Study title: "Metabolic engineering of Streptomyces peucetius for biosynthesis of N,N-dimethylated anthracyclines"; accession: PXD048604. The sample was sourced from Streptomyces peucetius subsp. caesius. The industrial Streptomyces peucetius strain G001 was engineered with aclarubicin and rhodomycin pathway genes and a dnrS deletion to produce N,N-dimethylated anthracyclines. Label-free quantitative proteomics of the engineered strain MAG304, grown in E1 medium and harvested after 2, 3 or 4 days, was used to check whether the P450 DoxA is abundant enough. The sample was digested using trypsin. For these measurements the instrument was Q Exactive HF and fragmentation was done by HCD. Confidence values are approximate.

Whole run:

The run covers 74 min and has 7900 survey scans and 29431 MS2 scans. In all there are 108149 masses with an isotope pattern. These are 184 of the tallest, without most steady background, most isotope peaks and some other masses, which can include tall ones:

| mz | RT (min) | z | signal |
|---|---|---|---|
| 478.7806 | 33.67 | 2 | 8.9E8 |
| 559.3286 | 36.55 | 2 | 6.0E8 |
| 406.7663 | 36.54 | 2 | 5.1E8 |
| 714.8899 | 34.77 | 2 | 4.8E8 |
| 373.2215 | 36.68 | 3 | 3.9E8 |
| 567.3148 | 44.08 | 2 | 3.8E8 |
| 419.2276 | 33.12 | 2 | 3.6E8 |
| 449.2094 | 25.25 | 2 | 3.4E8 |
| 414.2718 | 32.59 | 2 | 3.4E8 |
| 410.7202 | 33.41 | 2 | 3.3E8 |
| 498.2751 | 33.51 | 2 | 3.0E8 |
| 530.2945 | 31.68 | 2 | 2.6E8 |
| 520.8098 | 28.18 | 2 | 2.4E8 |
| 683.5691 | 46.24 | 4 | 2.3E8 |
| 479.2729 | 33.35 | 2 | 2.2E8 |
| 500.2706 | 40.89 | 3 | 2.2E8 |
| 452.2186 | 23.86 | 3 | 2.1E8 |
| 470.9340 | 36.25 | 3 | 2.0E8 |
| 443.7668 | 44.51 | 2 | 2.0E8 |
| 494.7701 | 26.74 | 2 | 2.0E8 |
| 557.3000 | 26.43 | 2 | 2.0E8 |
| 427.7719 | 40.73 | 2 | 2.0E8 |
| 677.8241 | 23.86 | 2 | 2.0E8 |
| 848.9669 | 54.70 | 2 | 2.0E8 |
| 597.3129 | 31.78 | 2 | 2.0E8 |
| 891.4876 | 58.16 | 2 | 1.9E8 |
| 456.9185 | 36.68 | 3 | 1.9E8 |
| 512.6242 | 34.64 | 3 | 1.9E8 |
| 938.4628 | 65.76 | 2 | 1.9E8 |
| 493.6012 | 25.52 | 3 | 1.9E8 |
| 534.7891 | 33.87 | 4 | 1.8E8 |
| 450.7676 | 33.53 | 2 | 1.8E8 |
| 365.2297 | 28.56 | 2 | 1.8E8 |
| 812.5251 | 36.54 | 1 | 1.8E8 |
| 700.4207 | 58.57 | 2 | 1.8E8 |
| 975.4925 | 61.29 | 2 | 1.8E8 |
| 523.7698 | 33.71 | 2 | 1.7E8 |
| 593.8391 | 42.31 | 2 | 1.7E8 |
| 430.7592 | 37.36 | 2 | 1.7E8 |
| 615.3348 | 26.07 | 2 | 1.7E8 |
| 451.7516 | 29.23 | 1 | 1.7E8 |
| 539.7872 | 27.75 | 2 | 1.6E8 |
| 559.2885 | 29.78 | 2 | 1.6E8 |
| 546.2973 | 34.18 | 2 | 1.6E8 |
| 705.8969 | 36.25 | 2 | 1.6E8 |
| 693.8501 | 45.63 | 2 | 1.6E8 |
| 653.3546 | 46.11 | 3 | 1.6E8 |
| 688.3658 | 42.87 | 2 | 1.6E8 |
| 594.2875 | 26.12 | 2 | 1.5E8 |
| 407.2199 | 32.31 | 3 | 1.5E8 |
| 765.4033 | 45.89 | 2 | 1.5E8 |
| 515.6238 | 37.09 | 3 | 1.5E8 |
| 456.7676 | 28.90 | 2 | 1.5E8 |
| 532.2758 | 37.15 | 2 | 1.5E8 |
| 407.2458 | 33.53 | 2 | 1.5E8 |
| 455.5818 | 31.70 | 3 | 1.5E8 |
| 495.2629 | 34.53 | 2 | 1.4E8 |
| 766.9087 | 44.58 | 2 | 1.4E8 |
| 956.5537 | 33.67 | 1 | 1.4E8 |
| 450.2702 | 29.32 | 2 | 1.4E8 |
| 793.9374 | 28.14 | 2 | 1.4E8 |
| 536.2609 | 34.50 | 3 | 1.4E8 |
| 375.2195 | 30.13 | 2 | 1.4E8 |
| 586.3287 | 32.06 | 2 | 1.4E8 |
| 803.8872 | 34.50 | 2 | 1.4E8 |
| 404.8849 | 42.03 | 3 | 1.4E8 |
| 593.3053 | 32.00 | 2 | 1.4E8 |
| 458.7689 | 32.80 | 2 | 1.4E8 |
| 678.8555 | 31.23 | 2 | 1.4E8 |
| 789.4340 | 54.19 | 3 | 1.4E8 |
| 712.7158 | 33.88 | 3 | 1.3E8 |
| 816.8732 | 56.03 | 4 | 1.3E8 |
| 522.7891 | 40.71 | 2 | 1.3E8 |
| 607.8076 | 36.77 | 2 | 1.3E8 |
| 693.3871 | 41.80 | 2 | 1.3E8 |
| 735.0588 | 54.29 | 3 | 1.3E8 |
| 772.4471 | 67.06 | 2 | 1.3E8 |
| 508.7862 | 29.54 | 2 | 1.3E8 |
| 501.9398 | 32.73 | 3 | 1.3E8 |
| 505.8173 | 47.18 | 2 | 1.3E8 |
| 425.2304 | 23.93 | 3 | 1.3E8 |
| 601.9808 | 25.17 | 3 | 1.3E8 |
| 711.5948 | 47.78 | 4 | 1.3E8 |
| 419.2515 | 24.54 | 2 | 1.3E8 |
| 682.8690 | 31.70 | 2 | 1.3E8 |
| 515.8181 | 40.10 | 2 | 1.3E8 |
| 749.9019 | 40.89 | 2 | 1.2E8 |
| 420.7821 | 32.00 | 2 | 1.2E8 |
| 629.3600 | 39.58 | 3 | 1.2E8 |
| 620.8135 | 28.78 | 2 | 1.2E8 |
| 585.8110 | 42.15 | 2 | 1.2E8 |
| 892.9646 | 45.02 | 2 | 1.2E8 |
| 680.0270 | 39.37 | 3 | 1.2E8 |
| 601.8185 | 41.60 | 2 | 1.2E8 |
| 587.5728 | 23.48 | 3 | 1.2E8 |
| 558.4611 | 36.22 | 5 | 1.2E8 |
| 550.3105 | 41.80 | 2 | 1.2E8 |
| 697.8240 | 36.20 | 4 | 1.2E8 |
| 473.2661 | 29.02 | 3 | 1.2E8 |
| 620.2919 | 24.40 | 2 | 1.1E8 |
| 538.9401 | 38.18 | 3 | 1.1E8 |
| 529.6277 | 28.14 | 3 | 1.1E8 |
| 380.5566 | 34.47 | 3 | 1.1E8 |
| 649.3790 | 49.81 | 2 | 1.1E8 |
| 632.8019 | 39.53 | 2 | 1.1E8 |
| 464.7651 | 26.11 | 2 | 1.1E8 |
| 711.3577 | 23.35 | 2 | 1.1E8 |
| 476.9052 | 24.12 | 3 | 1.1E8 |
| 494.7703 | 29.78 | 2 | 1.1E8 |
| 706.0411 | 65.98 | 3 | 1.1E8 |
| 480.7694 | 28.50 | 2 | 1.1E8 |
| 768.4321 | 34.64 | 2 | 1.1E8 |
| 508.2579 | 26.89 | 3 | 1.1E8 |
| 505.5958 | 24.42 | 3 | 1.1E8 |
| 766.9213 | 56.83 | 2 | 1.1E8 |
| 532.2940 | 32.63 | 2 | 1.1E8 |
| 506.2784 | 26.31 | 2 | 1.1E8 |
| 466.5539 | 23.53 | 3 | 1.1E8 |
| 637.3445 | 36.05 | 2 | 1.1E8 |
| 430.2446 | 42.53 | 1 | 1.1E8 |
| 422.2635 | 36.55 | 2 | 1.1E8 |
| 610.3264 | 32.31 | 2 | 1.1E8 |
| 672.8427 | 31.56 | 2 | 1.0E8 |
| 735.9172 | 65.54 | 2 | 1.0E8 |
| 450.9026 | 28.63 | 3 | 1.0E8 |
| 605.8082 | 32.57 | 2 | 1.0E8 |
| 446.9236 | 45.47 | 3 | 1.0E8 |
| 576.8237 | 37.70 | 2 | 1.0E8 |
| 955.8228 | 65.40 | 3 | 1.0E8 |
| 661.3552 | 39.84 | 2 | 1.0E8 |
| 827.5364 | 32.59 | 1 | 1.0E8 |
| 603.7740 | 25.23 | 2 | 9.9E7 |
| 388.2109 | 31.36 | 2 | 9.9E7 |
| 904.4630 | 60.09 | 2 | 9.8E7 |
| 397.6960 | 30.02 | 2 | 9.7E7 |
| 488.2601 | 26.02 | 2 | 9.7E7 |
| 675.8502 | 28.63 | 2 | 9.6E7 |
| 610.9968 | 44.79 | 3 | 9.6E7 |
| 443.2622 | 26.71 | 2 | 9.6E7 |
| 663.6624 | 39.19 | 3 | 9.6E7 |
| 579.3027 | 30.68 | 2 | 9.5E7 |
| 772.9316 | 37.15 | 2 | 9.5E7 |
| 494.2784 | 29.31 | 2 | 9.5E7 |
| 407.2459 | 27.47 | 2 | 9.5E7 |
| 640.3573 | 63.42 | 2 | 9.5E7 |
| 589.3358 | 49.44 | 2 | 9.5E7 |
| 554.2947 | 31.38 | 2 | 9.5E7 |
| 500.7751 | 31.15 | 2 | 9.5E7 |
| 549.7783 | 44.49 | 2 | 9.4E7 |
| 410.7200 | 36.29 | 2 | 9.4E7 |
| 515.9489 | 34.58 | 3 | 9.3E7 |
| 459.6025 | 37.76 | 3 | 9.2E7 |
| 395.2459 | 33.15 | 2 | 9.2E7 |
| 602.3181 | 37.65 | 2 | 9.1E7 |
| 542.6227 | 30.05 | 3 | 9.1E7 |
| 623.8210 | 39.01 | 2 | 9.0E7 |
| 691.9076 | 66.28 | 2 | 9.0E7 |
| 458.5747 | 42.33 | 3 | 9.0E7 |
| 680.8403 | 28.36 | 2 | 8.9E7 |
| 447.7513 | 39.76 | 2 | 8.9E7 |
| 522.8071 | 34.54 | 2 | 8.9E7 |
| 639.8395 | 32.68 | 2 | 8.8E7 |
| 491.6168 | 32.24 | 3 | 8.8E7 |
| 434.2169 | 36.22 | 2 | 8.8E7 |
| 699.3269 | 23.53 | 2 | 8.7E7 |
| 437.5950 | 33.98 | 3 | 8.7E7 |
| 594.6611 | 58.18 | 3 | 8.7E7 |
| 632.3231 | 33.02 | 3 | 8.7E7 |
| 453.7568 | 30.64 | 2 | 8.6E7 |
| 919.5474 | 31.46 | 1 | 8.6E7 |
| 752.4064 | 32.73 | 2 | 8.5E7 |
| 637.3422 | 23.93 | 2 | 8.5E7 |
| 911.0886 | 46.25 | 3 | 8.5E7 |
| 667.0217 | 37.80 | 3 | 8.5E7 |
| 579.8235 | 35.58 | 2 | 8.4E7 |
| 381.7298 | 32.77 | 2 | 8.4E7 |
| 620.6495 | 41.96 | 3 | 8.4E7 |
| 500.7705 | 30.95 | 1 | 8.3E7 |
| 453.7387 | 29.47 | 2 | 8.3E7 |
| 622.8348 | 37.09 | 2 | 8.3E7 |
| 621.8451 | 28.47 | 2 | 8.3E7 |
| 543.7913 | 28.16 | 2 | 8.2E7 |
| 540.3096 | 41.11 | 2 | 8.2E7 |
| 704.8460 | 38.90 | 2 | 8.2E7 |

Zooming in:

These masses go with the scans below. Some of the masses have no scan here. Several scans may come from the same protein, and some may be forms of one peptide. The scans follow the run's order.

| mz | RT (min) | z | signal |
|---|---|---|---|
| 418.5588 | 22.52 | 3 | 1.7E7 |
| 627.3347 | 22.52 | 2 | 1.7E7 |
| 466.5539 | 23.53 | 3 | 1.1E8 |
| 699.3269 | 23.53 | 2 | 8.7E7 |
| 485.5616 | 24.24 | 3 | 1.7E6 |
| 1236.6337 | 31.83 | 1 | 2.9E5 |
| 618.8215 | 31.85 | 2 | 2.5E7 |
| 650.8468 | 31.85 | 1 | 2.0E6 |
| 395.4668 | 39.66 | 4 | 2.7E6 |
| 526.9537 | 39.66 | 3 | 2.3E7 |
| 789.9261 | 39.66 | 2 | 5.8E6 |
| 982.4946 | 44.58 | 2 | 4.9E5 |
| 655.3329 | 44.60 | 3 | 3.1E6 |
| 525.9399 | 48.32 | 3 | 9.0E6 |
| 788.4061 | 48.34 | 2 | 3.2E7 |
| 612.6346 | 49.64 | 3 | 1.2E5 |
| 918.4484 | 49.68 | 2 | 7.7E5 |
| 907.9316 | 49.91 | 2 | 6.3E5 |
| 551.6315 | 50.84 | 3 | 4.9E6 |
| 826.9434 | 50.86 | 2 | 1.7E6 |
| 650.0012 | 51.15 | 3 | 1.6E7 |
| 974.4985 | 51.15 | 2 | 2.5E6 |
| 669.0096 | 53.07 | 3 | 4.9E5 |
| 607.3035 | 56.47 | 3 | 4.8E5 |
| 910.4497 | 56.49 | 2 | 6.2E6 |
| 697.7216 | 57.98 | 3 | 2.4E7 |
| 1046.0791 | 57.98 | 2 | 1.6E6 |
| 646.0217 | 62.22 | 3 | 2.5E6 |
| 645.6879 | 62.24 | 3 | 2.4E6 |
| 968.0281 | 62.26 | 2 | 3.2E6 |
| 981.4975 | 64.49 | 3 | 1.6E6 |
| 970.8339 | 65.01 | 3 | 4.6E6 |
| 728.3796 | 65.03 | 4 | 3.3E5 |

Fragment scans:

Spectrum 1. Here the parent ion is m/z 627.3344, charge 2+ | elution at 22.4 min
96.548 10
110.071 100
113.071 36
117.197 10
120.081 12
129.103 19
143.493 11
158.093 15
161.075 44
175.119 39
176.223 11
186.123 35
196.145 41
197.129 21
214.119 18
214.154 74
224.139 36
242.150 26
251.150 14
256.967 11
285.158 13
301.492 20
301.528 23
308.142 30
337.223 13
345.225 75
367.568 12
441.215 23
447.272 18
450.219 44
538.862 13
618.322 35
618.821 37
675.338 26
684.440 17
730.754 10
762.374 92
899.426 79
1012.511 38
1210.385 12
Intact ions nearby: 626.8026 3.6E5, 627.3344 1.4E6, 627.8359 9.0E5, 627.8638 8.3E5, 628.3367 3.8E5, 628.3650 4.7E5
Ion assignments: 175.119 = y1 +R, 345.225 = y3 +IG, 675.338 = y6 +QSD, 762.374 = y7 +S, 899.426 = y8 +H, 450.219 = y8++, 1012.511 = y9 +I, 242.150 = b2 +QI, 158.093 = y1-NH3, 441.215 = y8-H2O++, 224.139 = b2-H2O, 337.223 = b3-H2O, 214.154 = a2, 618.322 = precursor-H2O++, 618.821 = precursor-NH3++, 251.150 = internal-IH, 110.071 = immonium H
First choice: QIIHSQSDIGR, 99%
Source protein: Adenylyltransferase/sulfurtransferase MoeZ (moeZ, A0ABY6IB72)

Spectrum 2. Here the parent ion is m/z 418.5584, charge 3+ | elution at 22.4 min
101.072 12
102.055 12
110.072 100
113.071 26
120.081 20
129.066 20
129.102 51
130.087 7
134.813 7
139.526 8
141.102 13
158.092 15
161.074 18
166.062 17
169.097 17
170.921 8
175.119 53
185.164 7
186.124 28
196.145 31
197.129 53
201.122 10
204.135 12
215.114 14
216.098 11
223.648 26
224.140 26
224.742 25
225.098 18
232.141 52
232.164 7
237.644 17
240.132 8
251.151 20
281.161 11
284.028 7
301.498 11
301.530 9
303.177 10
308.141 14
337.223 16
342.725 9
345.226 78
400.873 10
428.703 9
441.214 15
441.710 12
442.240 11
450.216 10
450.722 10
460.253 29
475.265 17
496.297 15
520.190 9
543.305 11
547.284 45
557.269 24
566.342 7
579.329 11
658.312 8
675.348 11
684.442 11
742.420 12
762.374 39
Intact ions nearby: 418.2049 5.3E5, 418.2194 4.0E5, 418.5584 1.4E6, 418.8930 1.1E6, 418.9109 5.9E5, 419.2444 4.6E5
Same neutral mass as scan 1, at another charge and at about the same time. The peaks in common include scan 1's y1, y3, y6, y7 and y8++.
Ion assignments: 175.119 = y1 +R, 232.141 = y2 +G, 345.226 = y3 +I, 460.253 = y4 +D, 547.284 = y5 +S, 675.348 = y6 +Q, 762.374 = y7 +S, 450.216 = y8++ +H, 579.329 = b5, 158.092 = y1-NH3, 215.114 = y2-NH3, 442.240 = y4-H2O, 658.312 = y6-NH3, 441.214 = y8-H2O++, 441.710 = y8-NH3++, 224.140 = b2-H2O, 337.223 = b3-H2O, 475.265 = b4-NH3, 237.644 = b4-H2O++, 281.161 = b5-H2O++, 101.072 = a1, 216.098 = internal-SQ, 225.098 = internal-HS, 251.151 = internal-IH, 110.072 = immonium H, 450.722 = y8++ M+1
First choice: QIIHSQSDIGR, 99%
Source protein: Adenylyltransferase/sulfurtransferase MoeZ (moeZ, A0ABY6IB72)

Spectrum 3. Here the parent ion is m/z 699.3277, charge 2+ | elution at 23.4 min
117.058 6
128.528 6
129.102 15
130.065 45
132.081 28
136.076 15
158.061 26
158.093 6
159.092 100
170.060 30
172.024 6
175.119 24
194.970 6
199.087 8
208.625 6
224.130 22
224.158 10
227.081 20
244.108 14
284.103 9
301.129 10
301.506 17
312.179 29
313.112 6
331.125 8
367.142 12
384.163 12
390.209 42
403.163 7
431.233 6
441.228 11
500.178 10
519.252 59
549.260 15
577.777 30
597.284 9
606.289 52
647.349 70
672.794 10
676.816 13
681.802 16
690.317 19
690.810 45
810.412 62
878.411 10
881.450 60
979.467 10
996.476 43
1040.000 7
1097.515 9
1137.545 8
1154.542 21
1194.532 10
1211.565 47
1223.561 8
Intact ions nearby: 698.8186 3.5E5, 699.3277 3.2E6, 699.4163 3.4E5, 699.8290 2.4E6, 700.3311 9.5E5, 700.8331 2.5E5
Ion assignments: 175.119 = y1 +R, 390.209 = y3 +SQ, 519.252 = y4 +E, 647.349 = y5 +K, 810.412 = y6 +Y, 881.450 = y7 +A, 441.228 = y7++, 996.476 = y8 +D, 1097.515 = y9 +T, 549.260 = y9++, 1154.542 = y10 +G, 577.777 = y10++, 1211.565 = y11 +G, 606.289 = y11++, 244.108 = b2 +WG, 301.129 = b3 +G, 158.093 = y1-NH3, 1194.532 = y11-NH3, 597.284 = y11-H2O++, 384.163 = b4-H2O, 690.317 = precursor-H2O++, 690.810 = precursor-NH3++, 331.125 = internal-GGTD, 136.076 = immonium Y, 159.092 = immonium W
First choice: WGGTDAYKESQR, 99%

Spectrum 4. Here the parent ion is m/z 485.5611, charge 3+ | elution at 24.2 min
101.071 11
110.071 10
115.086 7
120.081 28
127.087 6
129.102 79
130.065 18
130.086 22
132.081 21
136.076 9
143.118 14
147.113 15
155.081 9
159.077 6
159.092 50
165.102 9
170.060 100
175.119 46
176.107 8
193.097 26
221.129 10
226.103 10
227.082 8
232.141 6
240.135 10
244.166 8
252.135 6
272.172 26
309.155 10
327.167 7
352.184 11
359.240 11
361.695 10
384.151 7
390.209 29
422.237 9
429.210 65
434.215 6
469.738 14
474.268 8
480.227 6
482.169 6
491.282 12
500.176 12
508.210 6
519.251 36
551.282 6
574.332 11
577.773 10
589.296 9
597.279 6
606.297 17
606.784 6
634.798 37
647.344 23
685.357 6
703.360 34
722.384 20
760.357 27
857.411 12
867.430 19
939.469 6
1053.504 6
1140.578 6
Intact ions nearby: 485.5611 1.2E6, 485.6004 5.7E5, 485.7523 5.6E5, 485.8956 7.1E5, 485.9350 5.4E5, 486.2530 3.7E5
Ion assignments: 175.119 = y1 +R, 390.209 = y3 +SQ, 519.251 = y4 +E, 867.430 = y6 +YK[Carbamidomethyl], 434.215 = y6++, 469.738 = y7++ +A, 1053.504 = y8 +D, 577.773 = y9++ +T, 634.798 = y11++ +GG, 597.279 = y10-H2O++, 101.071 = immonium Q, 136.076 = immonium Y, 159.092 = immonium W
First choice: WGGTDAYK[Carbamidomethyl]ESQR, 35%

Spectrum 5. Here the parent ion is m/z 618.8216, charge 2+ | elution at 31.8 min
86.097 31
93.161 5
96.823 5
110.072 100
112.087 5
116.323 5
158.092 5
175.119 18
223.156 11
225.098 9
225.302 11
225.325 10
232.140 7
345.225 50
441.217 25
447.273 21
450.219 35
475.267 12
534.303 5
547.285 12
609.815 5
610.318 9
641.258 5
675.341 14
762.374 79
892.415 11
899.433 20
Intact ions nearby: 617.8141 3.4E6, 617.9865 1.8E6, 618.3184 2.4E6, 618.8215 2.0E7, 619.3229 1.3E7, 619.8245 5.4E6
Compared with scan 2, this peptide measures about 17.02 Da lighter. Recurring here: scan 2's y1, y2, y3, y5, y6, y7 and y8++.
Ion assignments: 175.119 = y1 +R, 232.140 = y2 +G, 345.225 = y3 +I, 547.285 = y5 +SD, 675.341 = y6 +Q, 762.374 = y7 +S, 899.433 = y8 +H, 450.219 = y8++, 475.267 = b4, 892.415 = b8, 158.092 = y1-NH3, 441.217 = y8-H2O++, 447.273 = a4, 609.815 = precursor-H2O++, 225.098 = internal-HS, 86.097 = immonium L/I, 110.072 = immonium H, 112.087 = immonium R-NH3
First choice: [Gln->pyro-Glu]-QIIHSQSDIGR, 99%
Source protein: Adenylyltransferase/sulfurtransferase MoeZ (moeZ, A0ABY6IB72)

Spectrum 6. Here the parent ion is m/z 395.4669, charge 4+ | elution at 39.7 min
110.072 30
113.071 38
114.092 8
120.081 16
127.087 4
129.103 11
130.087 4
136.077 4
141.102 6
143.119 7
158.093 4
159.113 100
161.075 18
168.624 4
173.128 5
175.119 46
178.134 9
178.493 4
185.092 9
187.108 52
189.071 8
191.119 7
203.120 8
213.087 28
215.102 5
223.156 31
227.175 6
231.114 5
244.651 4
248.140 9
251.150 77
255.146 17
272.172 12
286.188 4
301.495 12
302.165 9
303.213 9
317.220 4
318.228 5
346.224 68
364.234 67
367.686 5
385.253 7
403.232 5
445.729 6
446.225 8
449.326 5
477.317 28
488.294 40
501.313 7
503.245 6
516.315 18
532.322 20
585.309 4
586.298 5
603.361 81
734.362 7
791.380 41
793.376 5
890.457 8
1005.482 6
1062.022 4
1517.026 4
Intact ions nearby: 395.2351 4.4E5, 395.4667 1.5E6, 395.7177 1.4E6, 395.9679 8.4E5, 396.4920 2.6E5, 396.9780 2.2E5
Ion assignments: 175.119 = y1 +R, 303.213 = y2 +K, 488.294 = y4 +GQ, 244.651 = y4++, 302.165 = y5++ +D, 734.362 = y6 +M, 367.686 = y6++, 791.380 = y7 +G, 890.457 = y8 +V, 445.729 = y8++, 1005.482 = y9 +D, 503.245 = y9++, 251.150 = b2 +HL, 364.234 = b3 +I, 477.317 = b4 +I, 158.093 = y1-NH3, 286.188 = y2-NH3, 585.309 = y5-H2O, 586.298 = y5-NH3, 346.224 = b3-H2O, 223.156 = a2, 449.326 = a4, 161.075 = internal-GM-CO, 185.092 = internal-PD-CO, 187.108 = internal-DV-CO, 189.071 = internal-GM, 213.087 = internal-PD, 215.102 = internal-DV, 227.175 = internal-LI, 110.072 = immonium H
First choice: HLIIPDVGMDGQKR, 99%
Source protein: Adenylyltransferase/sulfurtransferase MoeZ (moeZ, A0ABY6IB72)

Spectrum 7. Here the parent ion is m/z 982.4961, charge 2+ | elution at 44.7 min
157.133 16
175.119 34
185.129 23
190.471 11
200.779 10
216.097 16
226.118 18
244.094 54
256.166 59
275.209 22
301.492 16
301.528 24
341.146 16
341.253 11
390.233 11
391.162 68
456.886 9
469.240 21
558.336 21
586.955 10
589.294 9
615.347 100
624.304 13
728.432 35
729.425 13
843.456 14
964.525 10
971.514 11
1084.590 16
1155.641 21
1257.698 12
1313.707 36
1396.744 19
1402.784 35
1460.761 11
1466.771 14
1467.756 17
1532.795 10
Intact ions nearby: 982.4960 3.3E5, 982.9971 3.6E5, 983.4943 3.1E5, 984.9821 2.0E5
Ion assignments: 275.209 = y2 +KK, 390.233 = y3 +D, 615.347 = y5 +PQ, 728.432 = y6 +L, 843.456 = y7 +D, 971.514 = y8 +Q, 1084.590 = y9 +L, 1155.641 = y10 +A, 1313.707 = y12 +GT, 1460.761 = y13 +M[Oxidation], 244.094 = b2 +NE, 391.162 = b3 +F, 1396.744 = y13-CH4SO, 216.097 = a2, 157.133 = internal-AL-CO, 185.129 = internal-AL, 226.118 = internal-PQ, 341.146 = internal-PQD, 469.240 = internal-PQDK
First choice: NEFLM[Oxidation]GTALQDLPQDKK, 99%
Source protein: Adenylyltransferase/sulfurtransferase MoeZ (moeZ, A0ABY6IB72)

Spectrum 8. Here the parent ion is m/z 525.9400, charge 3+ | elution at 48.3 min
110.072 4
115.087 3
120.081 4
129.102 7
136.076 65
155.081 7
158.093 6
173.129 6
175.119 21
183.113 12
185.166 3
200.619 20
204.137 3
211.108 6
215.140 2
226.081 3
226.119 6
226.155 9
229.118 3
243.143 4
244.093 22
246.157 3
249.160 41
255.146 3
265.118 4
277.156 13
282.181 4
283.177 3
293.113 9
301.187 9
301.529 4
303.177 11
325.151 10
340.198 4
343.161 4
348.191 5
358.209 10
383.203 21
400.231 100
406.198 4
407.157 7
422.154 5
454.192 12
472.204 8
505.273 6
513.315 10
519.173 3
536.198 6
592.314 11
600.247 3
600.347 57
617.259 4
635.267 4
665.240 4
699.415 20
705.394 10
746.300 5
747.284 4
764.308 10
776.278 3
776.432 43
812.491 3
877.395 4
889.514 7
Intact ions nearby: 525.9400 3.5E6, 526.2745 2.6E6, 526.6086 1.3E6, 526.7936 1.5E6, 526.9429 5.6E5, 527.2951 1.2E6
Ion assignments: 175.119 = y1 +R, 246.157 = y2 +A, 303.177 = y3 +G, 400.231 = y4 +P, 200.619 = y4++, 513.315 = y5 +I, 600.347 = y6 +S, 699.415 = y7 +V, 229.118 = b2 +EV, 343.161 = b3 +N, 472.204 = b4 +E, 635.267 = b5 +Y, 764.308 = b6 +E, 877.395 = b7 +I, 158.093 = y1-NH3, 383.203 = y4-NH3, 211.108 = b2-H2O, 325.151 = b3-H2O, 454.192 = b4-H2O, 617.259 = b5-H2O, 746.300 = b6-H2O, 747.284 = b6-NH3, 155.081 = internal-PG, 226.081 = internal-NE-H2O, 226.119 = internal-PGA, 244.093 = internal-NE, 265.118 = internal-EY-CO, 293.113 = internal-EY, 406.198 = internal-YEI, 407.157 = internal-NEY, 422.154 = internal-EYE, 536.198 = internal-NEYE, 136.076 = immonium Y
First choice: EVNEYEIVSIPGAR, 99%
Source protein: Adenylyltransferase/sulfurtransferase MoeZ (moeZ, A0ABY6IB72)
Probably co-isolated: YLAISFGPKG/2 at m/z 526.79, with 277.156 = b2, 301.187 = y3, 348.191 = b3, 358.209 = y4, 705.394 = y7, 776.432 = y8, 889.514 = y9

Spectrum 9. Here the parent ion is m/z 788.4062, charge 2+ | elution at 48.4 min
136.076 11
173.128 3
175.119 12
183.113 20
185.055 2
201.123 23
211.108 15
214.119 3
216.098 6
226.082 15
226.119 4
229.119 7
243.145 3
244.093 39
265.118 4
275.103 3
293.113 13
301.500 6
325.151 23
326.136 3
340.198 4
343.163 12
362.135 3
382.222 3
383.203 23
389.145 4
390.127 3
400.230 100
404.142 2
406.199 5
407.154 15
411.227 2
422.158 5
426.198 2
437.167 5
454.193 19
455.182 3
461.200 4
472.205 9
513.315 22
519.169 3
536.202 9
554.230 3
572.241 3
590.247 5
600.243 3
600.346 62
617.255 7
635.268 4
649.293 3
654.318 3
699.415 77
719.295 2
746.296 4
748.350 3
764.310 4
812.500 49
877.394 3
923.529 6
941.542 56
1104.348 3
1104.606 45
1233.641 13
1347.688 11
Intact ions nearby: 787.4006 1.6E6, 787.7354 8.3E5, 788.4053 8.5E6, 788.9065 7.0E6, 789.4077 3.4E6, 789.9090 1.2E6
Same neutral mass as scan 8, in a different charge state and at about the same time. The peaks in common include scan 8's b5, b6, b7, y1, y4, y5, y6 and y7.
Ion assignments: 175.119 = y1 +R, 400.230 = y4 +PGA, 513.315 = y5 +I, 600.346 = y6 +S, 699.415 = y7 +V, 812.500 = y8 +I, 941.542 = y9 +E, 1104.606 = y10 +Y, 1233.641 = y11 +E, 1347.688 = y12 +N, 229.119 = b2 +EV, 343.163 = b3 +N, 472.205 = b4 +E, 635.268 = b5 +Y, 764.310 = b6 +E, 877.394 = b7 +I, 382.222 = y4-H2O, 383.203 = y4-NH3, 923.529 = y9-H2O, 211.108 = b2-H2O, 325.151 = b3-H2O, 326.136 = b3-NH3, 454.193 = b4-H2O, 455.182 = b4-NH3, 617.255 = b5-H2O, 746.296 = b6-H2O, 201.123 = a2, 214.119 = internal-VN, 216.098 = internal-NE-CO, 226.082 = internal-NE-H2O, 226.119 = internal-PGA, 244.093 = internal-NE, 265.118 = internal-EY-CO, 275.103 = internal-EY-H2O, 293.113 = internal-EY, 389.145 = internal-NEY-H2O, 404.142 = internal-EYE-H2O, 406.199 = internal-YEI, 407.154 = internal-NEY, 422.158 = internal-EYE, 536.202 = internal-NEYE, 136.076 = immonium Y
First choice: EVNEYEIVSIPGAR, 99%
Source protein: Adenylyltransferase/sulfurtransferase MoeZ (moeZ, A0ABY6IB72)

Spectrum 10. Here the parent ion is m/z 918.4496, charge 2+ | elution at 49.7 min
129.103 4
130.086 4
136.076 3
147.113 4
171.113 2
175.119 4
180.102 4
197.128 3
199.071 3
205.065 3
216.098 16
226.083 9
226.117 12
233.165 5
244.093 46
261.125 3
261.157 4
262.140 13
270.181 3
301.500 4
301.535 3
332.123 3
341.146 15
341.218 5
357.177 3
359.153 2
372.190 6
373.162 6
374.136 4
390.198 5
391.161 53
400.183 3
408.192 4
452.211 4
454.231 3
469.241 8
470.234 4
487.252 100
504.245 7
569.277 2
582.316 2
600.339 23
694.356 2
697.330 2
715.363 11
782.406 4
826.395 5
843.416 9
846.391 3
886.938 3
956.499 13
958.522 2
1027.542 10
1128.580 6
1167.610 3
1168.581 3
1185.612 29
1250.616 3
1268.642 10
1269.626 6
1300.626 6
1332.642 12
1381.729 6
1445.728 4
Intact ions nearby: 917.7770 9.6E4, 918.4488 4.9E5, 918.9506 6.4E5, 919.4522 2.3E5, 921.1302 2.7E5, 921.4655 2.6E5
Compared with scan 7, this peptide measures about 128.09 Da lighter. Recurring here: scan 7's b2 and b3. Shifted by that mass: scan 7's y2 to 147.113 (y1 here), y3 to 262.140 (y2 here), y5 to 487.252 (y4 here), y6 to 600.339 (y5 here), y7 to 715.363 (y6 here).
Ion assignments: 147.113 = y1 +K, 262.140 = y2 +D, 390.198 = y3 +Q, 487.252 = y4 +P, 600.339 = y5 +L, 715.363 = y6 +D, 843.416 = y7 +Q, 956.499 = y8 +L, 1027.542 = y9 +A, 1128.580 = y10 +T, 1185.612 = y11 +G, 1332.642 = y12 +M[Oxidation], 1445.728 = y13 +L, 244.093 = b2 +NE, 391.161 = b3 +F, 504.245 = b4 +L, 129.103 = y1-H2O, 130.086 = y1-NH3, 372.190 = y3-H2O, 469.241 = y4-H2O, 826.395 = y7-NH3, 1167.610 = y11-H2O, 1168.581 = y11-NH3, 1268.642 = y12-CH4SO, 1381.729 = y13-CH4SO, 226.083 = b2-H2O, 374.136 = b3-NH3, 216.098 = a2, 205.065 = internal-M[Oxidation]G, 226.117 = internal-PQ, 233.165 = internal-FL-CO, 261.125 = internal-LM[Oxidation], 261.157 = internal-FL, 341.146 = internal-PQD, 357.177 = internal-LQD, 408.192 = internal-FLM[Oxidation], 454.231 = internal-QDLP
First choice: NEFLM[Oxidation]GTALQDLPQDK, 99%
Source protein: Adenylyltransferase/sulfurtransferase MoeZ (moeZ, A0ABY6IB72)

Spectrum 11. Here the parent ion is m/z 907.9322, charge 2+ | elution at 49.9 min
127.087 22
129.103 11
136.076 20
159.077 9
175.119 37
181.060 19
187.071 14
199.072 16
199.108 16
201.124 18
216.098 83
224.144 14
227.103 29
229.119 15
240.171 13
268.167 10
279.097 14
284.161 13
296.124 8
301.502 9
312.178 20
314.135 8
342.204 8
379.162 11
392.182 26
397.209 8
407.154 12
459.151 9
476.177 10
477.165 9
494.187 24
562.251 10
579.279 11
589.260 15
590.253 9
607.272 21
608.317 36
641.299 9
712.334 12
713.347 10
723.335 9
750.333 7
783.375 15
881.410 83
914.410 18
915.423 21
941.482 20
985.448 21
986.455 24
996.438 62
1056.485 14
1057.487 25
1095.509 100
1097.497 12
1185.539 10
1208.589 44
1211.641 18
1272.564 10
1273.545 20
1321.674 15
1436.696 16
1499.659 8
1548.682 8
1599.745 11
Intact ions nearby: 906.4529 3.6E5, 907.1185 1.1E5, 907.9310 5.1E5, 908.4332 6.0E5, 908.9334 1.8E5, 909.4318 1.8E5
Ion assignments: 175.119 = y1 +R, 608.317 = y5, 723.335 = y6 +D, 881.410 = y8 +GT, 996.438 = y9 +D, 1095.509 = y10 +V, 1208.589 = y11 +I, 1321.674 = y12 +L, 1436.696 = y13 +D, 216.098 = b2 +SQ, 379.162 = b3 +Y, 494.187 = b4 +D, 607.272 = b5 +L, 199.072 = b2-NH3, 476.177 = b4-H2O, 477.165 = b4-NH3, 589.260 = b5-H2O, 579.279 = a5, 159.077 = internal-GT, 201.124 = internal-DL-CO, 229.119 = internal-DL, 279.097 = internal-YD, 342.204 = internal-DLI, 392.182 = internal-YDL, 407.154 = internal-QYD, 136.076 = immonium Y
First choice: SQYDLIVDGTDNFATR, 99%
Source protein: Adenylyltransferase/sulfurtransferase MoeZ (moeZ, A0ABY6IB72)

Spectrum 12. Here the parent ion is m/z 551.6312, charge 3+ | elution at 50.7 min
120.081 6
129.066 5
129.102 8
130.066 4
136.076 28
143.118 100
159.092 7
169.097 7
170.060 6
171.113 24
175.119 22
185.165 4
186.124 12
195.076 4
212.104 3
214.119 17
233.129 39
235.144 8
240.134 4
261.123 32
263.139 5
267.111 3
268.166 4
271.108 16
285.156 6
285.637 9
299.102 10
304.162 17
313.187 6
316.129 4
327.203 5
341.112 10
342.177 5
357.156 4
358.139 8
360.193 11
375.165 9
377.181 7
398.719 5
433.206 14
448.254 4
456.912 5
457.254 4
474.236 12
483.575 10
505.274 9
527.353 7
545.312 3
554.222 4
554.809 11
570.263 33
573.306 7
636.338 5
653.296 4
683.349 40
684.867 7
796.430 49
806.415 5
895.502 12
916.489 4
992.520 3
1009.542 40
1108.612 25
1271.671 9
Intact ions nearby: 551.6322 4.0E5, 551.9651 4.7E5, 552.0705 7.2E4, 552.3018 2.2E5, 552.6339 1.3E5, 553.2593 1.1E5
Ion assignments: 175.119 = y1 +R, 304.162 = y2 +E, 433.206 = y3 +E, 570.263 = y4 +H, 285.637 = y4++, 683.349 = y5 +L, 342.177 = y5++, 796.430 = y6 +I, 398.719 = y6++, 895.502 = y7 +V, 448.254 = y7++, 1009.542 = y8 +N, 505.274 = y8++, 1108.612 = y9 +V, 554.809 = y9++, 1271.671 = y10 +Y, 636.338 = y10++, 684.867 = y11++ +P, 456.912 = y11+++, 171.113 = b2 +GI, 285.156 = b3 +N, 992.520 = y8-NH3, 143.118 = a2, 186.124 = internal-VN-CO, 212.104 = internal-NP, 214.119 = internal-VN, 233.129 = internal-PY-CO, 235.144 = internal-YV-CO, 261.123 = internal-PY, 263.139 = internal-YV, 267.111 = internal-HE, 313.187 = internal-VNV, 327.203 = internal-NVI, 360.193 = internal-PYV, 375.165 = internal-NPY, 377.181 = internal-YVN, 474.236 = internal-NPYV, 573.306 = internal-PYVNV, 136.076 = immonium Y
First choice: GINPYVNVILHEER, 99%
Source protein: Adenylyltransferase/sulfurtransferase MoeZ (moeZ, A0ABY6IB72)

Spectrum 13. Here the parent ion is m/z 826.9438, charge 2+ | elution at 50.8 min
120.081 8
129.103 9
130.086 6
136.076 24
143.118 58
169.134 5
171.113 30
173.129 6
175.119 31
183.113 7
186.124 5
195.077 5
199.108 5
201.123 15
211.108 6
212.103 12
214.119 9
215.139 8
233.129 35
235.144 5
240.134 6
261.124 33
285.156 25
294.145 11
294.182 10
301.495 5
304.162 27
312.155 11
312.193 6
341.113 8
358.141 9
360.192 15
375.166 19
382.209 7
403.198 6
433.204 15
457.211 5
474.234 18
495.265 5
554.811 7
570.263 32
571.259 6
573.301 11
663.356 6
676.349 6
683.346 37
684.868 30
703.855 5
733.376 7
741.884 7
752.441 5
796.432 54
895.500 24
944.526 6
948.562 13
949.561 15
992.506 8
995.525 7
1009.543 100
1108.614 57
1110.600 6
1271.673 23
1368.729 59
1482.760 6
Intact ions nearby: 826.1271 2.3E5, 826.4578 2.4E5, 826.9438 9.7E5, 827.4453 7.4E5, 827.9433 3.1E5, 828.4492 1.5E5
Same neutral mass as scan 12, at another charge and at about the same time. Shared peaks include scan 12's y5, y6, y7, y8, y9, y9++, y10 and y11++.
Ion assignments: 175.119 = y1 +R, 304.162 = y2 +E, 433.204 = y3 +E, 570.263 = y4 +H, 683.346 = y5 +L, 796.432 = y6 +I, 895.500 = y7 +V, 1009.543 = y8 +N, 1108.614 = y9 +V, 554.811 = y9++, 1271.673 = y10 +Y, 1368.729 = y11 +P, 684.868 = y11++, 1482.760 = y12 +N, 741.884 = y12++, 171.113 = b2 +GI, 285.156 = b3 +N, 382.209 = b4 +P, 676.349 = y11-NH3++, 733.376 = y12-NH3++, 143.118 = a2, 186.124 = internal-VN-CO, 212.103 = internal-NP, 214.119 = internal-VN, 233.129 = internal-PY-CO, 261.124 = internal-PY, 360.192 = internal-PYV, 375.166 = internal-NPY, 474.234 = internal-NPYV, 573.301 = internal-PYVNV, 136.076 = immonium Y
First choice: GINPYVNVILHEER, 99%
Source protein: Adenylyltransferase/sulfurtransferase MoeZ (moeZ, A0ABY6IB72)

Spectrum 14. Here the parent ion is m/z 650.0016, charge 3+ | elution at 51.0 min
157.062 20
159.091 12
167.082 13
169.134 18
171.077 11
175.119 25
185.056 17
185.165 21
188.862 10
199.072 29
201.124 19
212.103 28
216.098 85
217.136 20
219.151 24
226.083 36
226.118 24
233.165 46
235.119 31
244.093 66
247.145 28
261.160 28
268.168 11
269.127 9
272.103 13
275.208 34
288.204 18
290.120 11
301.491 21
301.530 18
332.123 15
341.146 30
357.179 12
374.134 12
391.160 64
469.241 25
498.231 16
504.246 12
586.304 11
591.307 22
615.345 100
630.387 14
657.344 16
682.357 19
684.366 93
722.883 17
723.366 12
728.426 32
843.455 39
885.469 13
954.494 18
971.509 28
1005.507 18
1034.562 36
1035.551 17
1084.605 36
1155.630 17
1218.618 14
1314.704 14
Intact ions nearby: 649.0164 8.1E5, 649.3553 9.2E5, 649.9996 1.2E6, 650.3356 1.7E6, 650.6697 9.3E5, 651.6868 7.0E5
Compared with scan 7, the neutral mass is about 15.99 Da lighter. The peaks in common include scan 7's b3, y2, y5, y6, y7, y8, y9 and y10.
Ion assignments: 275.208 = y2 +KK, 615.345 = y5 +PQD, 728.426 = y6 +L, 843.455 = y7 +D, 971.509 = y8 +Q, 1084.605 = y9 +L, 1155.630 = y10 +A, 657.344 = y12++ +GT, 722.883 = y13++ +M, 244.093 = b2 +NE, 391.160 = b3 +F, 504.246 = b4 +L, 954.494 = y8-NH3, 226.083 = b2-H2O, 374.134 = b3-NH3, 216.098 = a2, 226.118 = internal-PQ, 233.165 = internal-FL-CO, 261.160 = internal-FL, 341.146 = internal-PQD, 469.241 = internal-PQDK
First choice: NEFLMGTALQDLPQDKK, 99%
Source protein: Adenylyltransferase/sulfurtransferase MoeZ (moeZ, A0ABY6IB72)

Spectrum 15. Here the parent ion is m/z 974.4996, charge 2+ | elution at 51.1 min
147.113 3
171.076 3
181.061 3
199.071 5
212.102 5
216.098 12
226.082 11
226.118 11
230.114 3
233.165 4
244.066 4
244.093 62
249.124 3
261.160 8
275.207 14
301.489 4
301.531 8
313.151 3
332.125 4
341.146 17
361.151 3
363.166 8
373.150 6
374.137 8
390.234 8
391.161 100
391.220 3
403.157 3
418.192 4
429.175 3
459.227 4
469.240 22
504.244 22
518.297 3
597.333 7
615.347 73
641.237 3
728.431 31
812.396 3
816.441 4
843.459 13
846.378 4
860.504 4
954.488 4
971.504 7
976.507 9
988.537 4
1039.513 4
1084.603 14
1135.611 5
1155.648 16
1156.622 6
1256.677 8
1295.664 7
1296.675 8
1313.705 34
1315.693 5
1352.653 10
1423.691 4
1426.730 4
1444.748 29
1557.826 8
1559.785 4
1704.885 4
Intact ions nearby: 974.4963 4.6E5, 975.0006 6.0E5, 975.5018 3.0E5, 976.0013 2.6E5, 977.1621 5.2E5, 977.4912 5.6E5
Same neutral mass as scan 14, in a different charge state and at about the same time. Shared peaks include scan 14's b3, b4, y2, y5, y6, y7, y9 and y10.
Ion assignments: 147.113 = y1 +K, 275.207 = y2 +K, 390.234 = y3 +D, 518.297 = y4 +Q, 615.347 = y5 +P, 728.431 = y6 +L, 843.459 = y7 +D, 1084.603 = y9 +LQ, 1155.648 = y10 +A, 1256.677 = y11 +T, 1313.705 = y12 +G, 1444.748 = y13 +M, 1557.826 = y14 +L, 1704.885 = y15 +F, 244.093 = b2 +NE, 391.161 = b3 +F, 504.244 = b4 +L, 597.333 = y5-H2O, 954.488 = y8-NH3, 1296.675 = y12-NH3, 1426.730 = y13-H2O, 226.082 = b2-H2O, 373.150 = b3-H2O, 374.137 = b3-NH3, 846.378 = b8-H2O, 216.098 = a2, 363.166 = a3, 212.102 = internal-GTA-H2O, 226.118 = internal-PQ, 230.114 = internal-GTA, 233.165 = internal-FL-CO, 261.160 = internal-FL, 341.146 = internal-PQD, 361.151 = internal-MGTA, 469.240 = internal-PQDK
First choice: NEFLMGTALQDLPQDKK, 99%
Source protein: Adenylyltransferase/sulfurtransferase MoeZ (moeZ, A0ABY6IB72)

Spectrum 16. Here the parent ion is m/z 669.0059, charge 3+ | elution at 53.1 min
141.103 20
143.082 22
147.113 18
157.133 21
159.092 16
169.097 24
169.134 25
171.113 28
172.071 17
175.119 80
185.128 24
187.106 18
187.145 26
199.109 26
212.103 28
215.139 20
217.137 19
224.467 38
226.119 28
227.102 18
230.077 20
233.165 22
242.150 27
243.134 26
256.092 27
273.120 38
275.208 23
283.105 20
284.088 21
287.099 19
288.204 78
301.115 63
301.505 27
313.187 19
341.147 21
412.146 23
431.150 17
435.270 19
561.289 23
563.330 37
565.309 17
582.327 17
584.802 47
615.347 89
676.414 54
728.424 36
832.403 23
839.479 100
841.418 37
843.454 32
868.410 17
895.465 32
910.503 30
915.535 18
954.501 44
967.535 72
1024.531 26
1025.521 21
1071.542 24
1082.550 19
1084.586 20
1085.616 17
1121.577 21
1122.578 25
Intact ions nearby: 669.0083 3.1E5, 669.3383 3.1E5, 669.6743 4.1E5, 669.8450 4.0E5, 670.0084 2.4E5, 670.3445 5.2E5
Against scan 15, the neutral mass is about 57.01 Da heavier. The peaks in common include that scan's y1, y2, y5, y6, y7 and y9.
Ion assignments: 147.113 = y1 +K, 275.208 = y2 +K, 615.347 = y5 +PQD, 728.424 = y6 +L, 843.454 = y7 +D, 1084.586 = y9 +LQ, 172.071 = b1 +[Carbamidomethyl]-N, 301.115 = b2 +E, 187.106 = y3-NH3++, 954.501 = y8-NH3, 283.105 = b2-H2O, 284.088 = b2-NH3, 431.150 = b3-NH3, 273.120 = a2, 313.187 = internal-ALQ, 341.147 = internal-PQD
First choice: [Carbamidomethyl]-NEFLMGTALQDLPQDKK, 85%
Source protein: Adenylyltransferase/sulfurtransferase MoeZ (moeZ, A0ABY6IB72)

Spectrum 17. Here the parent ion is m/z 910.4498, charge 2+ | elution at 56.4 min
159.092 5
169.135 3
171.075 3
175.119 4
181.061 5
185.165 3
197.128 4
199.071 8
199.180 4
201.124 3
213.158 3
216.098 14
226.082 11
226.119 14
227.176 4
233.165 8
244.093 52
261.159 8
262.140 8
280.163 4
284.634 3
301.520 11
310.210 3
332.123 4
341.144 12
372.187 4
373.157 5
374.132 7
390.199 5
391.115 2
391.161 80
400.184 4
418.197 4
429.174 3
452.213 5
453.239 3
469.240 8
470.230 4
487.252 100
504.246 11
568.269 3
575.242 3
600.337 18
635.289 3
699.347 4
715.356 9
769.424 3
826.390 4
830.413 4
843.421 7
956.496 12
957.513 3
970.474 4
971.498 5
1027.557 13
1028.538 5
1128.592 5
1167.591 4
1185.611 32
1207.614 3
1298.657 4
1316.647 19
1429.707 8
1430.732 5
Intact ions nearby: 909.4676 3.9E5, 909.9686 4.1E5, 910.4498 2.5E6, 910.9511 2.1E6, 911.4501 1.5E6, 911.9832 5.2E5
Against scan 10, this peptide measures about 16.00 Da lighter. Shared peaks include that scan's y4, y5, y6, y7, y8, y9, y10 and y11. Moved by the same mass: that scan's y12 to 1316.647.
Ion assignments: 262.140 = y2 +DK, 390.199 = y3 +Q, 487.252 = y4 +P, 600.337 = y5 +L, 715.356 = y6 +D, 843.421 = y7 +Q, 956.496 = y8 +L, 1027.557 = y9 +A, 1128.592 = y10 +T, 1185.611 = y11 +G, 1316.647 = y12 +M, 244.093 = b2 +NE, 391.161 = b3 +F, 504.246 = b4 +L, 635.289 = b5 +M, 372.187 = y3-H2O, 469.240 = y4-H2O, 470.230 = y4-NH3, 826.390 = y7-NH3, 1167.591 = y11-H2O, 1298.657 = y12-H2O, 226.082 = b2-H2O, 374.132 = b3-NH3, 216.098 = a2, 226.119 = internal-PQ, 233.165 = internal-FL-CO, 261.159 = internal-FL, 341.144 = internal-PQD
First choice: NEFLMGTALQDLPQDK, 99%
Source protein: Adenylyltransferase/sulfurtransferase MoeZ (moeZ, A0ABY6IB72)

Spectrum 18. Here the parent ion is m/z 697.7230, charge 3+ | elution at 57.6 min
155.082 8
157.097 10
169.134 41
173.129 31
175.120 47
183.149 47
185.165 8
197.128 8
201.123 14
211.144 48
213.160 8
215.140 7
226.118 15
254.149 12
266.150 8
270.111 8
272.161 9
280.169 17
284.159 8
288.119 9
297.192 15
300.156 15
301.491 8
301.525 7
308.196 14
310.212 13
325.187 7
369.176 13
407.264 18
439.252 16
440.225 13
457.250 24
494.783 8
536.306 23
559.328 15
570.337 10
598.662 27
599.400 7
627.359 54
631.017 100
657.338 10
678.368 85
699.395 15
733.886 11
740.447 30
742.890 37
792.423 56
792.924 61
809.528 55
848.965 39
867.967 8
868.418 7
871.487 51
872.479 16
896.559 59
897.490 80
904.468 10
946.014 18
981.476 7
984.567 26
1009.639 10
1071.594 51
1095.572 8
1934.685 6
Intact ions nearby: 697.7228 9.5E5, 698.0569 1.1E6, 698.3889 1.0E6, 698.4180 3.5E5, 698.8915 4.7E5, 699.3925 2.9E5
Ion assignments: 175.120 = y1 +R, 559.328 = y4 +EVR, 280.169 = y4++, 678.368 = y12++, 742.890 = y13++ +E, 792.423 = y14++ +V, 848.965 = y15++ +L, 897.490 = y16++ +P, 598.662 = y16+++, 946.014 = y17++ +P, 631.017 = y17+++, 201.123 = b2 +SL, 657.338 = y5-NH3, 733.886 = y13-H2O++, 173.129 = a2, 308.196 = internal-LPP, 310.212 = internal-PLV, 369.176 = internal-EPAA, 407.264 = internal-PPLV, 439.252 = internal-PLVE, 536.306 = internal-PPLVE, 792.924 = y14++ M+1
First choice: SLPPLVEPAAELTVDEVRR, 90%
Source protein: Adenylyltransferase/sulfurtransferase MoeZ (moeZ, A0ABY6IB72)

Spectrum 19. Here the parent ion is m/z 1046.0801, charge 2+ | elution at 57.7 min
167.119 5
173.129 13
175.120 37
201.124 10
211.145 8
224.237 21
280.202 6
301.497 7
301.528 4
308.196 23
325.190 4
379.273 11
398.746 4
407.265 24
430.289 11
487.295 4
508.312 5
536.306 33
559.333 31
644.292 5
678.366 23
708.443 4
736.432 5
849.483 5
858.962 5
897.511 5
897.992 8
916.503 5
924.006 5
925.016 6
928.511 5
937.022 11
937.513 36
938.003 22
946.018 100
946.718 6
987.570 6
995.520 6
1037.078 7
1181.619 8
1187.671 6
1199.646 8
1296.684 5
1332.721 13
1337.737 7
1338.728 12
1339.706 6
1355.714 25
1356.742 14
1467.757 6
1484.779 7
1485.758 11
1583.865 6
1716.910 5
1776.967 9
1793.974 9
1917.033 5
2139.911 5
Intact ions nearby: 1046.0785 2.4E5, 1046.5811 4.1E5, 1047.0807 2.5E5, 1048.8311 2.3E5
Same neutral mass as scan 18, in a different charge state and at about the same time. The peaks in common include that scan's b2, y1, y4, y12++ and y17++.
Ion assignments: 175.120 = y1 +R, 430.289 = y3 +VR, 559.333 = y4 +E, 987.570 = y8, 1355.714 = y12, 678.366 = y12++, 1484.779 = y13 +E, 1583.865 = y14 +V, 1793.974 = y16 +PL, 946.018 = y17++ +P, 201.124 = b2 +SL, 508.312 = b5 +PPL, 736.432 = b7 +VE, 1917.033 = b18, 1337.737 = y12-H2O, 1467.757 = y13-NH3, 1776.967 = y16-NH3, 937.022 = y17-H2O++, 937.513 = y17-NH3++, 1199.646 = b12-H2O, 173.129 = a2, 1037.078 = precursor-H2O++, 211.145 = internal-LP, 308.196 = internal-LPP, 407.265 = internal-PPLV, 536.306 = internal-PPLVE
First choice: SLPPLVEPAAELTVDEVRR, 99%
Source protein: Adenylyltransferase/sulfurtransferase MoeZ (moeZ, A0ABY6IB72)

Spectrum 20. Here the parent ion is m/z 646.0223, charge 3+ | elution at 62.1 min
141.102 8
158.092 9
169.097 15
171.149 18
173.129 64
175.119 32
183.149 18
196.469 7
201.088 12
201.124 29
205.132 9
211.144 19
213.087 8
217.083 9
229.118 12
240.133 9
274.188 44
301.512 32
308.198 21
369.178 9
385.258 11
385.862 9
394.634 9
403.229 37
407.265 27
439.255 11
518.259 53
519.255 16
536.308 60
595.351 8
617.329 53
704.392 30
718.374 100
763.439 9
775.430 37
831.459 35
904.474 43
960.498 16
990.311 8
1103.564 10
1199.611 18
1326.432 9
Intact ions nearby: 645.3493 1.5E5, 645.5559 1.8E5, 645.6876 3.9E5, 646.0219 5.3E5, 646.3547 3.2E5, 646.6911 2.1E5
Ion assignments: 175.119 = y1 +R, 274.188 = y2 +V, 403.229 = y3 +E, 518.259 = y4 +D, 617.329 = y5 +V, 718.374 = y6 +T, 831.459 = y7 +L, 960.498 = y8 +E, 1199.611 = y11 +PAA, 201.124 = b2 +SL, 158.092 = y1-NH3, 173.129 = a2, 141.102 = internal-PA-CO, 169.097 = internal-PA, 183.149 = internal-LP-CO, 201.088 = internal-AE, 211.144 = internal-LP, 229.118 = internal-VE, 240.133 = internal-PAA, 308.198 = internal-LPP, 369.178 = internal-EPAA, 407.265 = internal-PPLV, 439.255 = internal-PLVE, 536.308 = internal-PPLVE
First choice: SLPPLVEPAAELTVDEVR picked at isotope +1, 99%
Source protein: Adenylyltransferase/sulfurtransferase MoeZ (moeZ, A0ABY6IB72)

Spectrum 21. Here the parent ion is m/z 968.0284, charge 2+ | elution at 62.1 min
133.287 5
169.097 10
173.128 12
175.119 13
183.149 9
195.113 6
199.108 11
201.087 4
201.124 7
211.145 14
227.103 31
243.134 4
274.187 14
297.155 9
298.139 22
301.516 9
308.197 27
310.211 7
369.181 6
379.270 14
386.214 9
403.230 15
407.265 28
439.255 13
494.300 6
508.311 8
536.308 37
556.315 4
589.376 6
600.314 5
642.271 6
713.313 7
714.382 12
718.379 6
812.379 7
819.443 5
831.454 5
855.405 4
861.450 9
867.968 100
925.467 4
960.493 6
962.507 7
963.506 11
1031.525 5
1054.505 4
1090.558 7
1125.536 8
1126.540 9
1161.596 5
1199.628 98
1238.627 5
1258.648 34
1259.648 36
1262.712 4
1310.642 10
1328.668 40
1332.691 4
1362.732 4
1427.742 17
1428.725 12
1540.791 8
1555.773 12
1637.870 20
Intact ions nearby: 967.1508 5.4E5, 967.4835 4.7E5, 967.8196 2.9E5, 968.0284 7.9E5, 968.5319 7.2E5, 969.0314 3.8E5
Compared with scan 19, the neutral mass is about 156.10 Da lighter. Shared peaks include that scan's b2, b5 and y1. Shifted by that mass, divided by the ion's charge: that scan's y3 to 274.187 (y2 here), y4 to 403.230 (y3 here), y8 to 831.454 (y7 here), y12 to 1199.628 (y11 here), y12++ to 600.314 (y11++ here).
Ion assignments: 175.119 = y1 +R, 274.187 = y2 +V, 403.230 = y3 +E, 718.379 = y6 +TVD, 831.454 = y7 +L, 960.493 = y8 +E, 1031.525 = y9 +A, 1199.628 = y11 +PA, 600.314 = y11++, 1328.668 = y12 +E, 1427.742 = y13 +V, 714.382 = y13++, 1637.870 = y15 +PL, 819.443 = y15++, 867.968 = y16++ +P, 201.124 = b2 +SL, 508.311 = b5 +PPL, 1310.642 = y12-H2O, 589.376 = b6-H2O, 173.128 = a2, 169.097 = internal-PA, 183.149 = internal-LP-CO, 195.113 = internal-PP, 199.108 = internal-EP-CO, 201.087 = internal-AE, 211.145 = internal-LP, 227.103 = internal-EP, 243.134 = internal-EL, 298.139 = internal-EPA, 308.197 = internal-LPP, 310.211 = internal-PLV, 407.265 = internal-PPLV, 439.255 = internal-PLVE, 536.308 = internal-PPLVE
First choice: SLPPLVEPAAELTVDEVR, 99%
Source protein: Adenylyltransferase/sulfurtransferase MoeZ (moeZ, A0ABY6IB72)

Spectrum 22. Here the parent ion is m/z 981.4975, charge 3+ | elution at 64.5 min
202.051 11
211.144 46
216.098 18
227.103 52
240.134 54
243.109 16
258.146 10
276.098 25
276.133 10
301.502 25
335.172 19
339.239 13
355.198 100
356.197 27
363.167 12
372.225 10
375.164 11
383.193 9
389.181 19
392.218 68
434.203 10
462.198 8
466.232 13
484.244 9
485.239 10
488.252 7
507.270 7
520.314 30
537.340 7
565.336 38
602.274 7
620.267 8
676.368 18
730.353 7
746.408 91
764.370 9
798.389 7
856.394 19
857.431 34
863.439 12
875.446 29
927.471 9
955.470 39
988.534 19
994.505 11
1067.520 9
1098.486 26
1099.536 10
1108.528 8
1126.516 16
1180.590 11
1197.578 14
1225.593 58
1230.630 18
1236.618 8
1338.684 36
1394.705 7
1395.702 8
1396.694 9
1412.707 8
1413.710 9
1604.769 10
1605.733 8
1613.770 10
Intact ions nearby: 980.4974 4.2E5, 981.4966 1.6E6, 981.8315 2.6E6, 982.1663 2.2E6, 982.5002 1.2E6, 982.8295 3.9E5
Ion assignments: 392.218 = y3 +PIY, 520.314 = y4 +K, 746.408 = y6 +PE, 875.446 = y7 +E, 988.534 = y8 +I, 1230.630 = y10 +NQ, 994.505 = y18++, 216.098 = b3 +SAG, 363.167 = b4 +F, 434.203 = b5 +A, 620.267 = b7 +DA, 856.394 = b9 +VH, 955.470 = b10 +V, 1126.516 = b13 +GGG, 1225.593 = b14 +V, 1338.684 = b15 +I, 1395.702 = b16 +G, 1613.770 = b17 +W[Dioxidation], 857.431 = y7-H2O, 1108.528 = b13-H2O, 798.389 = b17-H2O++, 335.172 = a4, 927.471 = a10, 211.144 = internal-PI, 227.103 = internal-EP, 240.134 = internal-EK-H2O, 243.109 = internal-NQ, 258.146 = internal-EK, 276.098 = internal-GW[Dioxidation], 276.133 = internal-AGF, 339.239 = internal-KPI, 355.198 = internal-PEK, 375.164 = internal-GW[Dioxidation]V, 389.181 = internal-IGW[Dioxidation], 485.239 = internal-NQIE, 488.252 = internal-VIGW[Dioxidation], 565.336 = internal-PEKPI, 1396.694 = b16 M+1
First choice: SAGFADAVHVGGGVIGW[Dioxidation]VNQIEPEKPIY, 90%
Source protein: Adenylyltransferase/sulfurtransferase MoeZ (moeZ, A0ABY6IB72)

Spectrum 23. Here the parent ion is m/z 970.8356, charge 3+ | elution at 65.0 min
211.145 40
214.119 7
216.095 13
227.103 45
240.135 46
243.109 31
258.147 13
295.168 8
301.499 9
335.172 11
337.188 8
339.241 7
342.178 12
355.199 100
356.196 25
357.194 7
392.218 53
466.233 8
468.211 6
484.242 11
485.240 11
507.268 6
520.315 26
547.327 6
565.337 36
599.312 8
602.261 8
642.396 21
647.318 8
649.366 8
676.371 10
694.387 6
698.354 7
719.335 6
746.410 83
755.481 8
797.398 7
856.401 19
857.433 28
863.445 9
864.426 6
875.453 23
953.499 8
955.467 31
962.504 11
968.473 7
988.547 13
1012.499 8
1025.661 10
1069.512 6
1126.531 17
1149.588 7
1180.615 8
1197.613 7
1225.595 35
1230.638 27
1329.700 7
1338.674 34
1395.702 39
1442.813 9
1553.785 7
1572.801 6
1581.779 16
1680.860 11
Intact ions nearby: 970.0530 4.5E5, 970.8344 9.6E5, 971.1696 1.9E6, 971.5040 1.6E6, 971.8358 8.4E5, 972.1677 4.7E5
Relative to scan 22, the neutral mass is about 31.99 Da lighter. The peaks in common include that scan's b15, b16, y3, y4, y6, y7, y8 and y10. Moved by the same mass: that scan's b17 to 1581.779.
Ion assignments: 295.168 = y2 +IY, 392.218 = y3 +P, 520.315 = y4 +K, 649.366 = y5 +E, 746.410 = y6 +P, 875.453 = y7 +E, 988.547 = y8 +I, 1230.638 = y10 +NQ, 1329.700 = y11 +V, 1572.801 = y13 +GW, 216.095 = b3 +SAG, 719.335 = b8, 856.401 = b9 +H, 955.467 = b10 +V, 1012.499 = b11 +G, 1069.512 = b12 +G, 1126.531 = b13 +G, 1225.595 = b14 +V, 1338.674 = b15 +I, 1395.702 = b16 +G, 698.354 = b16++, 1581.779 = b17 +W, 1680.860 = b18 +V, 857.433 = y7-H2O, 602.261 = b7-H2O, 1553.785 = a17, 211.145 = internal-PI, 214.119 = internal-VN, 227.103 = internal-EP, 240.135 = internal-EK-H2O, 243.109 = internal-NQ, 258.147 = internal-EK, 337.188 = internal-PEK-H2O, 339.241 = internal-KPI, 342.178 = internal-VNQ, 355.199 = internal-PEK, 356.196 = internal-NQI, 357.194 = internal-IGW, 484.242 = internal-EPEK, 485.240 = internal-NQIE, 565.337 = internal-PEKPI
First choice: SAGFADAVHVGGGVIGWVNQIEPEKPIY, 99%
Source protein: Adenylyltransferase/sulfurtransferase MoeZ (moeZ, A0ABY6IB72)

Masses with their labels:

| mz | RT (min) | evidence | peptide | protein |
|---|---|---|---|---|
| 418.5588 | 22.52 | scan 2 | QIIHSQSDIGR | moeZ |
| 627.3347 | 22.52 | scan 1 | QIIHSQSDIGR | moeZ |
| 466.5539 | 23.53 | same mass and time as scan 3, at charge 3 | WGGTDAYKESQR | - |
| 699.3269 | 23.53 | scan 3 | WGGTDAYKESQR | - |
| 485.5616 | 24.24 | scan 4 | WGGTDAYK[Carbamidomethyl]ESQR (only a guess) | - |
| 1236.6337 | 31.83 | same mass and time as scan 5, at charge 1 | [Gln->pyro-Glu]-QIIHSQSDIGR | moeZ |
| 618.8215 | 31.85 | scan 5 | [Gln->pyro-Glu]-QIIHSQSDIGR | moeZ |
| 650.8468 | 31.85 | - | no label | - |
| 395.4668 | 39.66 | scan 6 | HLIIPDVGMDGQKR | moeZ |
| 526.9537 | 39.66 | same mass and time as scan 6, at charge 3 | HLIIPDVGMDGQKR | moeZ |
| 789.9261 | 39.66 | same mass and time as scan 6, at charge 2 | HLIIPDVGMDGQKR | moeZ |
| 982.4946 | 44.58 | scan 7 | NEFLM[Oxidation]GTALQDLPQDKK | moeZ |
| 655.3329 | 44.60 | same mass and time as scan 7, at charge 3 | NEFLM[Oxidation]GTALQDLPQDKK | moeZ |
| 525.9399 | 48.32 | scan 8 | EVNEYEIVSIPGAR | moeZ |
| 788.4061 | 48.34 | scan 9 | EVNEYEIVSIPGAR | moeZ |
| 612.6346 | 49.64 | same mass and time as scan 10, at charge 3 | NEFLM[Oxidation]GTALQDLPQDK | moeZ |
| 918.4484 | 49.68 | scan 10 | NEFLM[Oxidation]GTALQDLPQDK | moeZ |
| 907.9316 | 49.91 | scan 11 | SQYDLIVDGTDNFATR | moeZ |
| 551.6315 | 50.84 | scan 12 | GINPYVNVILHEER | moeZ |
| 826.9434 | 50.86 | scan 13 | GINPYVNVILHEER | moeZ |
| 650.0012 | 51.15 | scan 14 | NEFLMGTALQDLPQDKK | moeZ |
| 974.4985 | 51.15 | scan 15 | NEFLMGTALQDLPQDKK | moeZ |
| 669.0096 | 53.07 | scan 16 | [Carbamidomethyl]-NEFLMGTALQDLPQDKK | moeZ |
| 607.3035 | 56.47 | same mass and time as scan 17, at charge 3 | NEFLMGTALQDLPQDK | moeZ |
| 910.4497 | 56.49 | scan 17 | NEFLMGTALQDLPQDK | moeZ |
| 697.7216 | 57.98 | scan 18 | SLPPLVEPAAELTVDEVRR | moeZ |
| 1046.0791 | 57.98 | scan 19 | SLPPLVEPAAELTVDEVRR | moeZ |
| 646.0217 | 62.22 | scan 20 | SLPPLVEPAAELTVDEVR picked at isotope +1 | moeZ |
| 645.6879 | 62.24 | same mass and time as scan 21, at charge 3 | SLPPLVEPAAELTVDEVR | moeZ |
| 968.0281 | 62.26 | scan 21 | SLPPLVEPAAELTVDEVR | moeZ |
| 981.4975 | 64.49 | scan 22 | SAGFADAVHVGGGVIGW[Dioxidation]VNQIEPEKPIY | moeZ |
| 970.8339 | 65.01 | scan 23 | SAGFADAVHVGGGVIGWVNQIEPEKPIY | moeZ |
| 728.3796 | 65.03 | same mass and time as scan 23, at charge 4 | SAGFADAVHVGGGVIGWVNQIEPEKPIY | moeZ |

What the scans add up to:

- Scans 1, 2, 5, 6, 7, 8, 9, 10, 11, 12, 13, 14, 15, 16, 17, 18, 19, 20, 21, 22 and 23: 10 peptides of Adenylyltransferase/sulfurtransferase MoeZ (moeZ, A0ABY6IB72). These scans cover residues 2-20, 24-37, 83-93, 105-118, 129-144, 311-324, 329-345 and 365-392 of its 392 residues.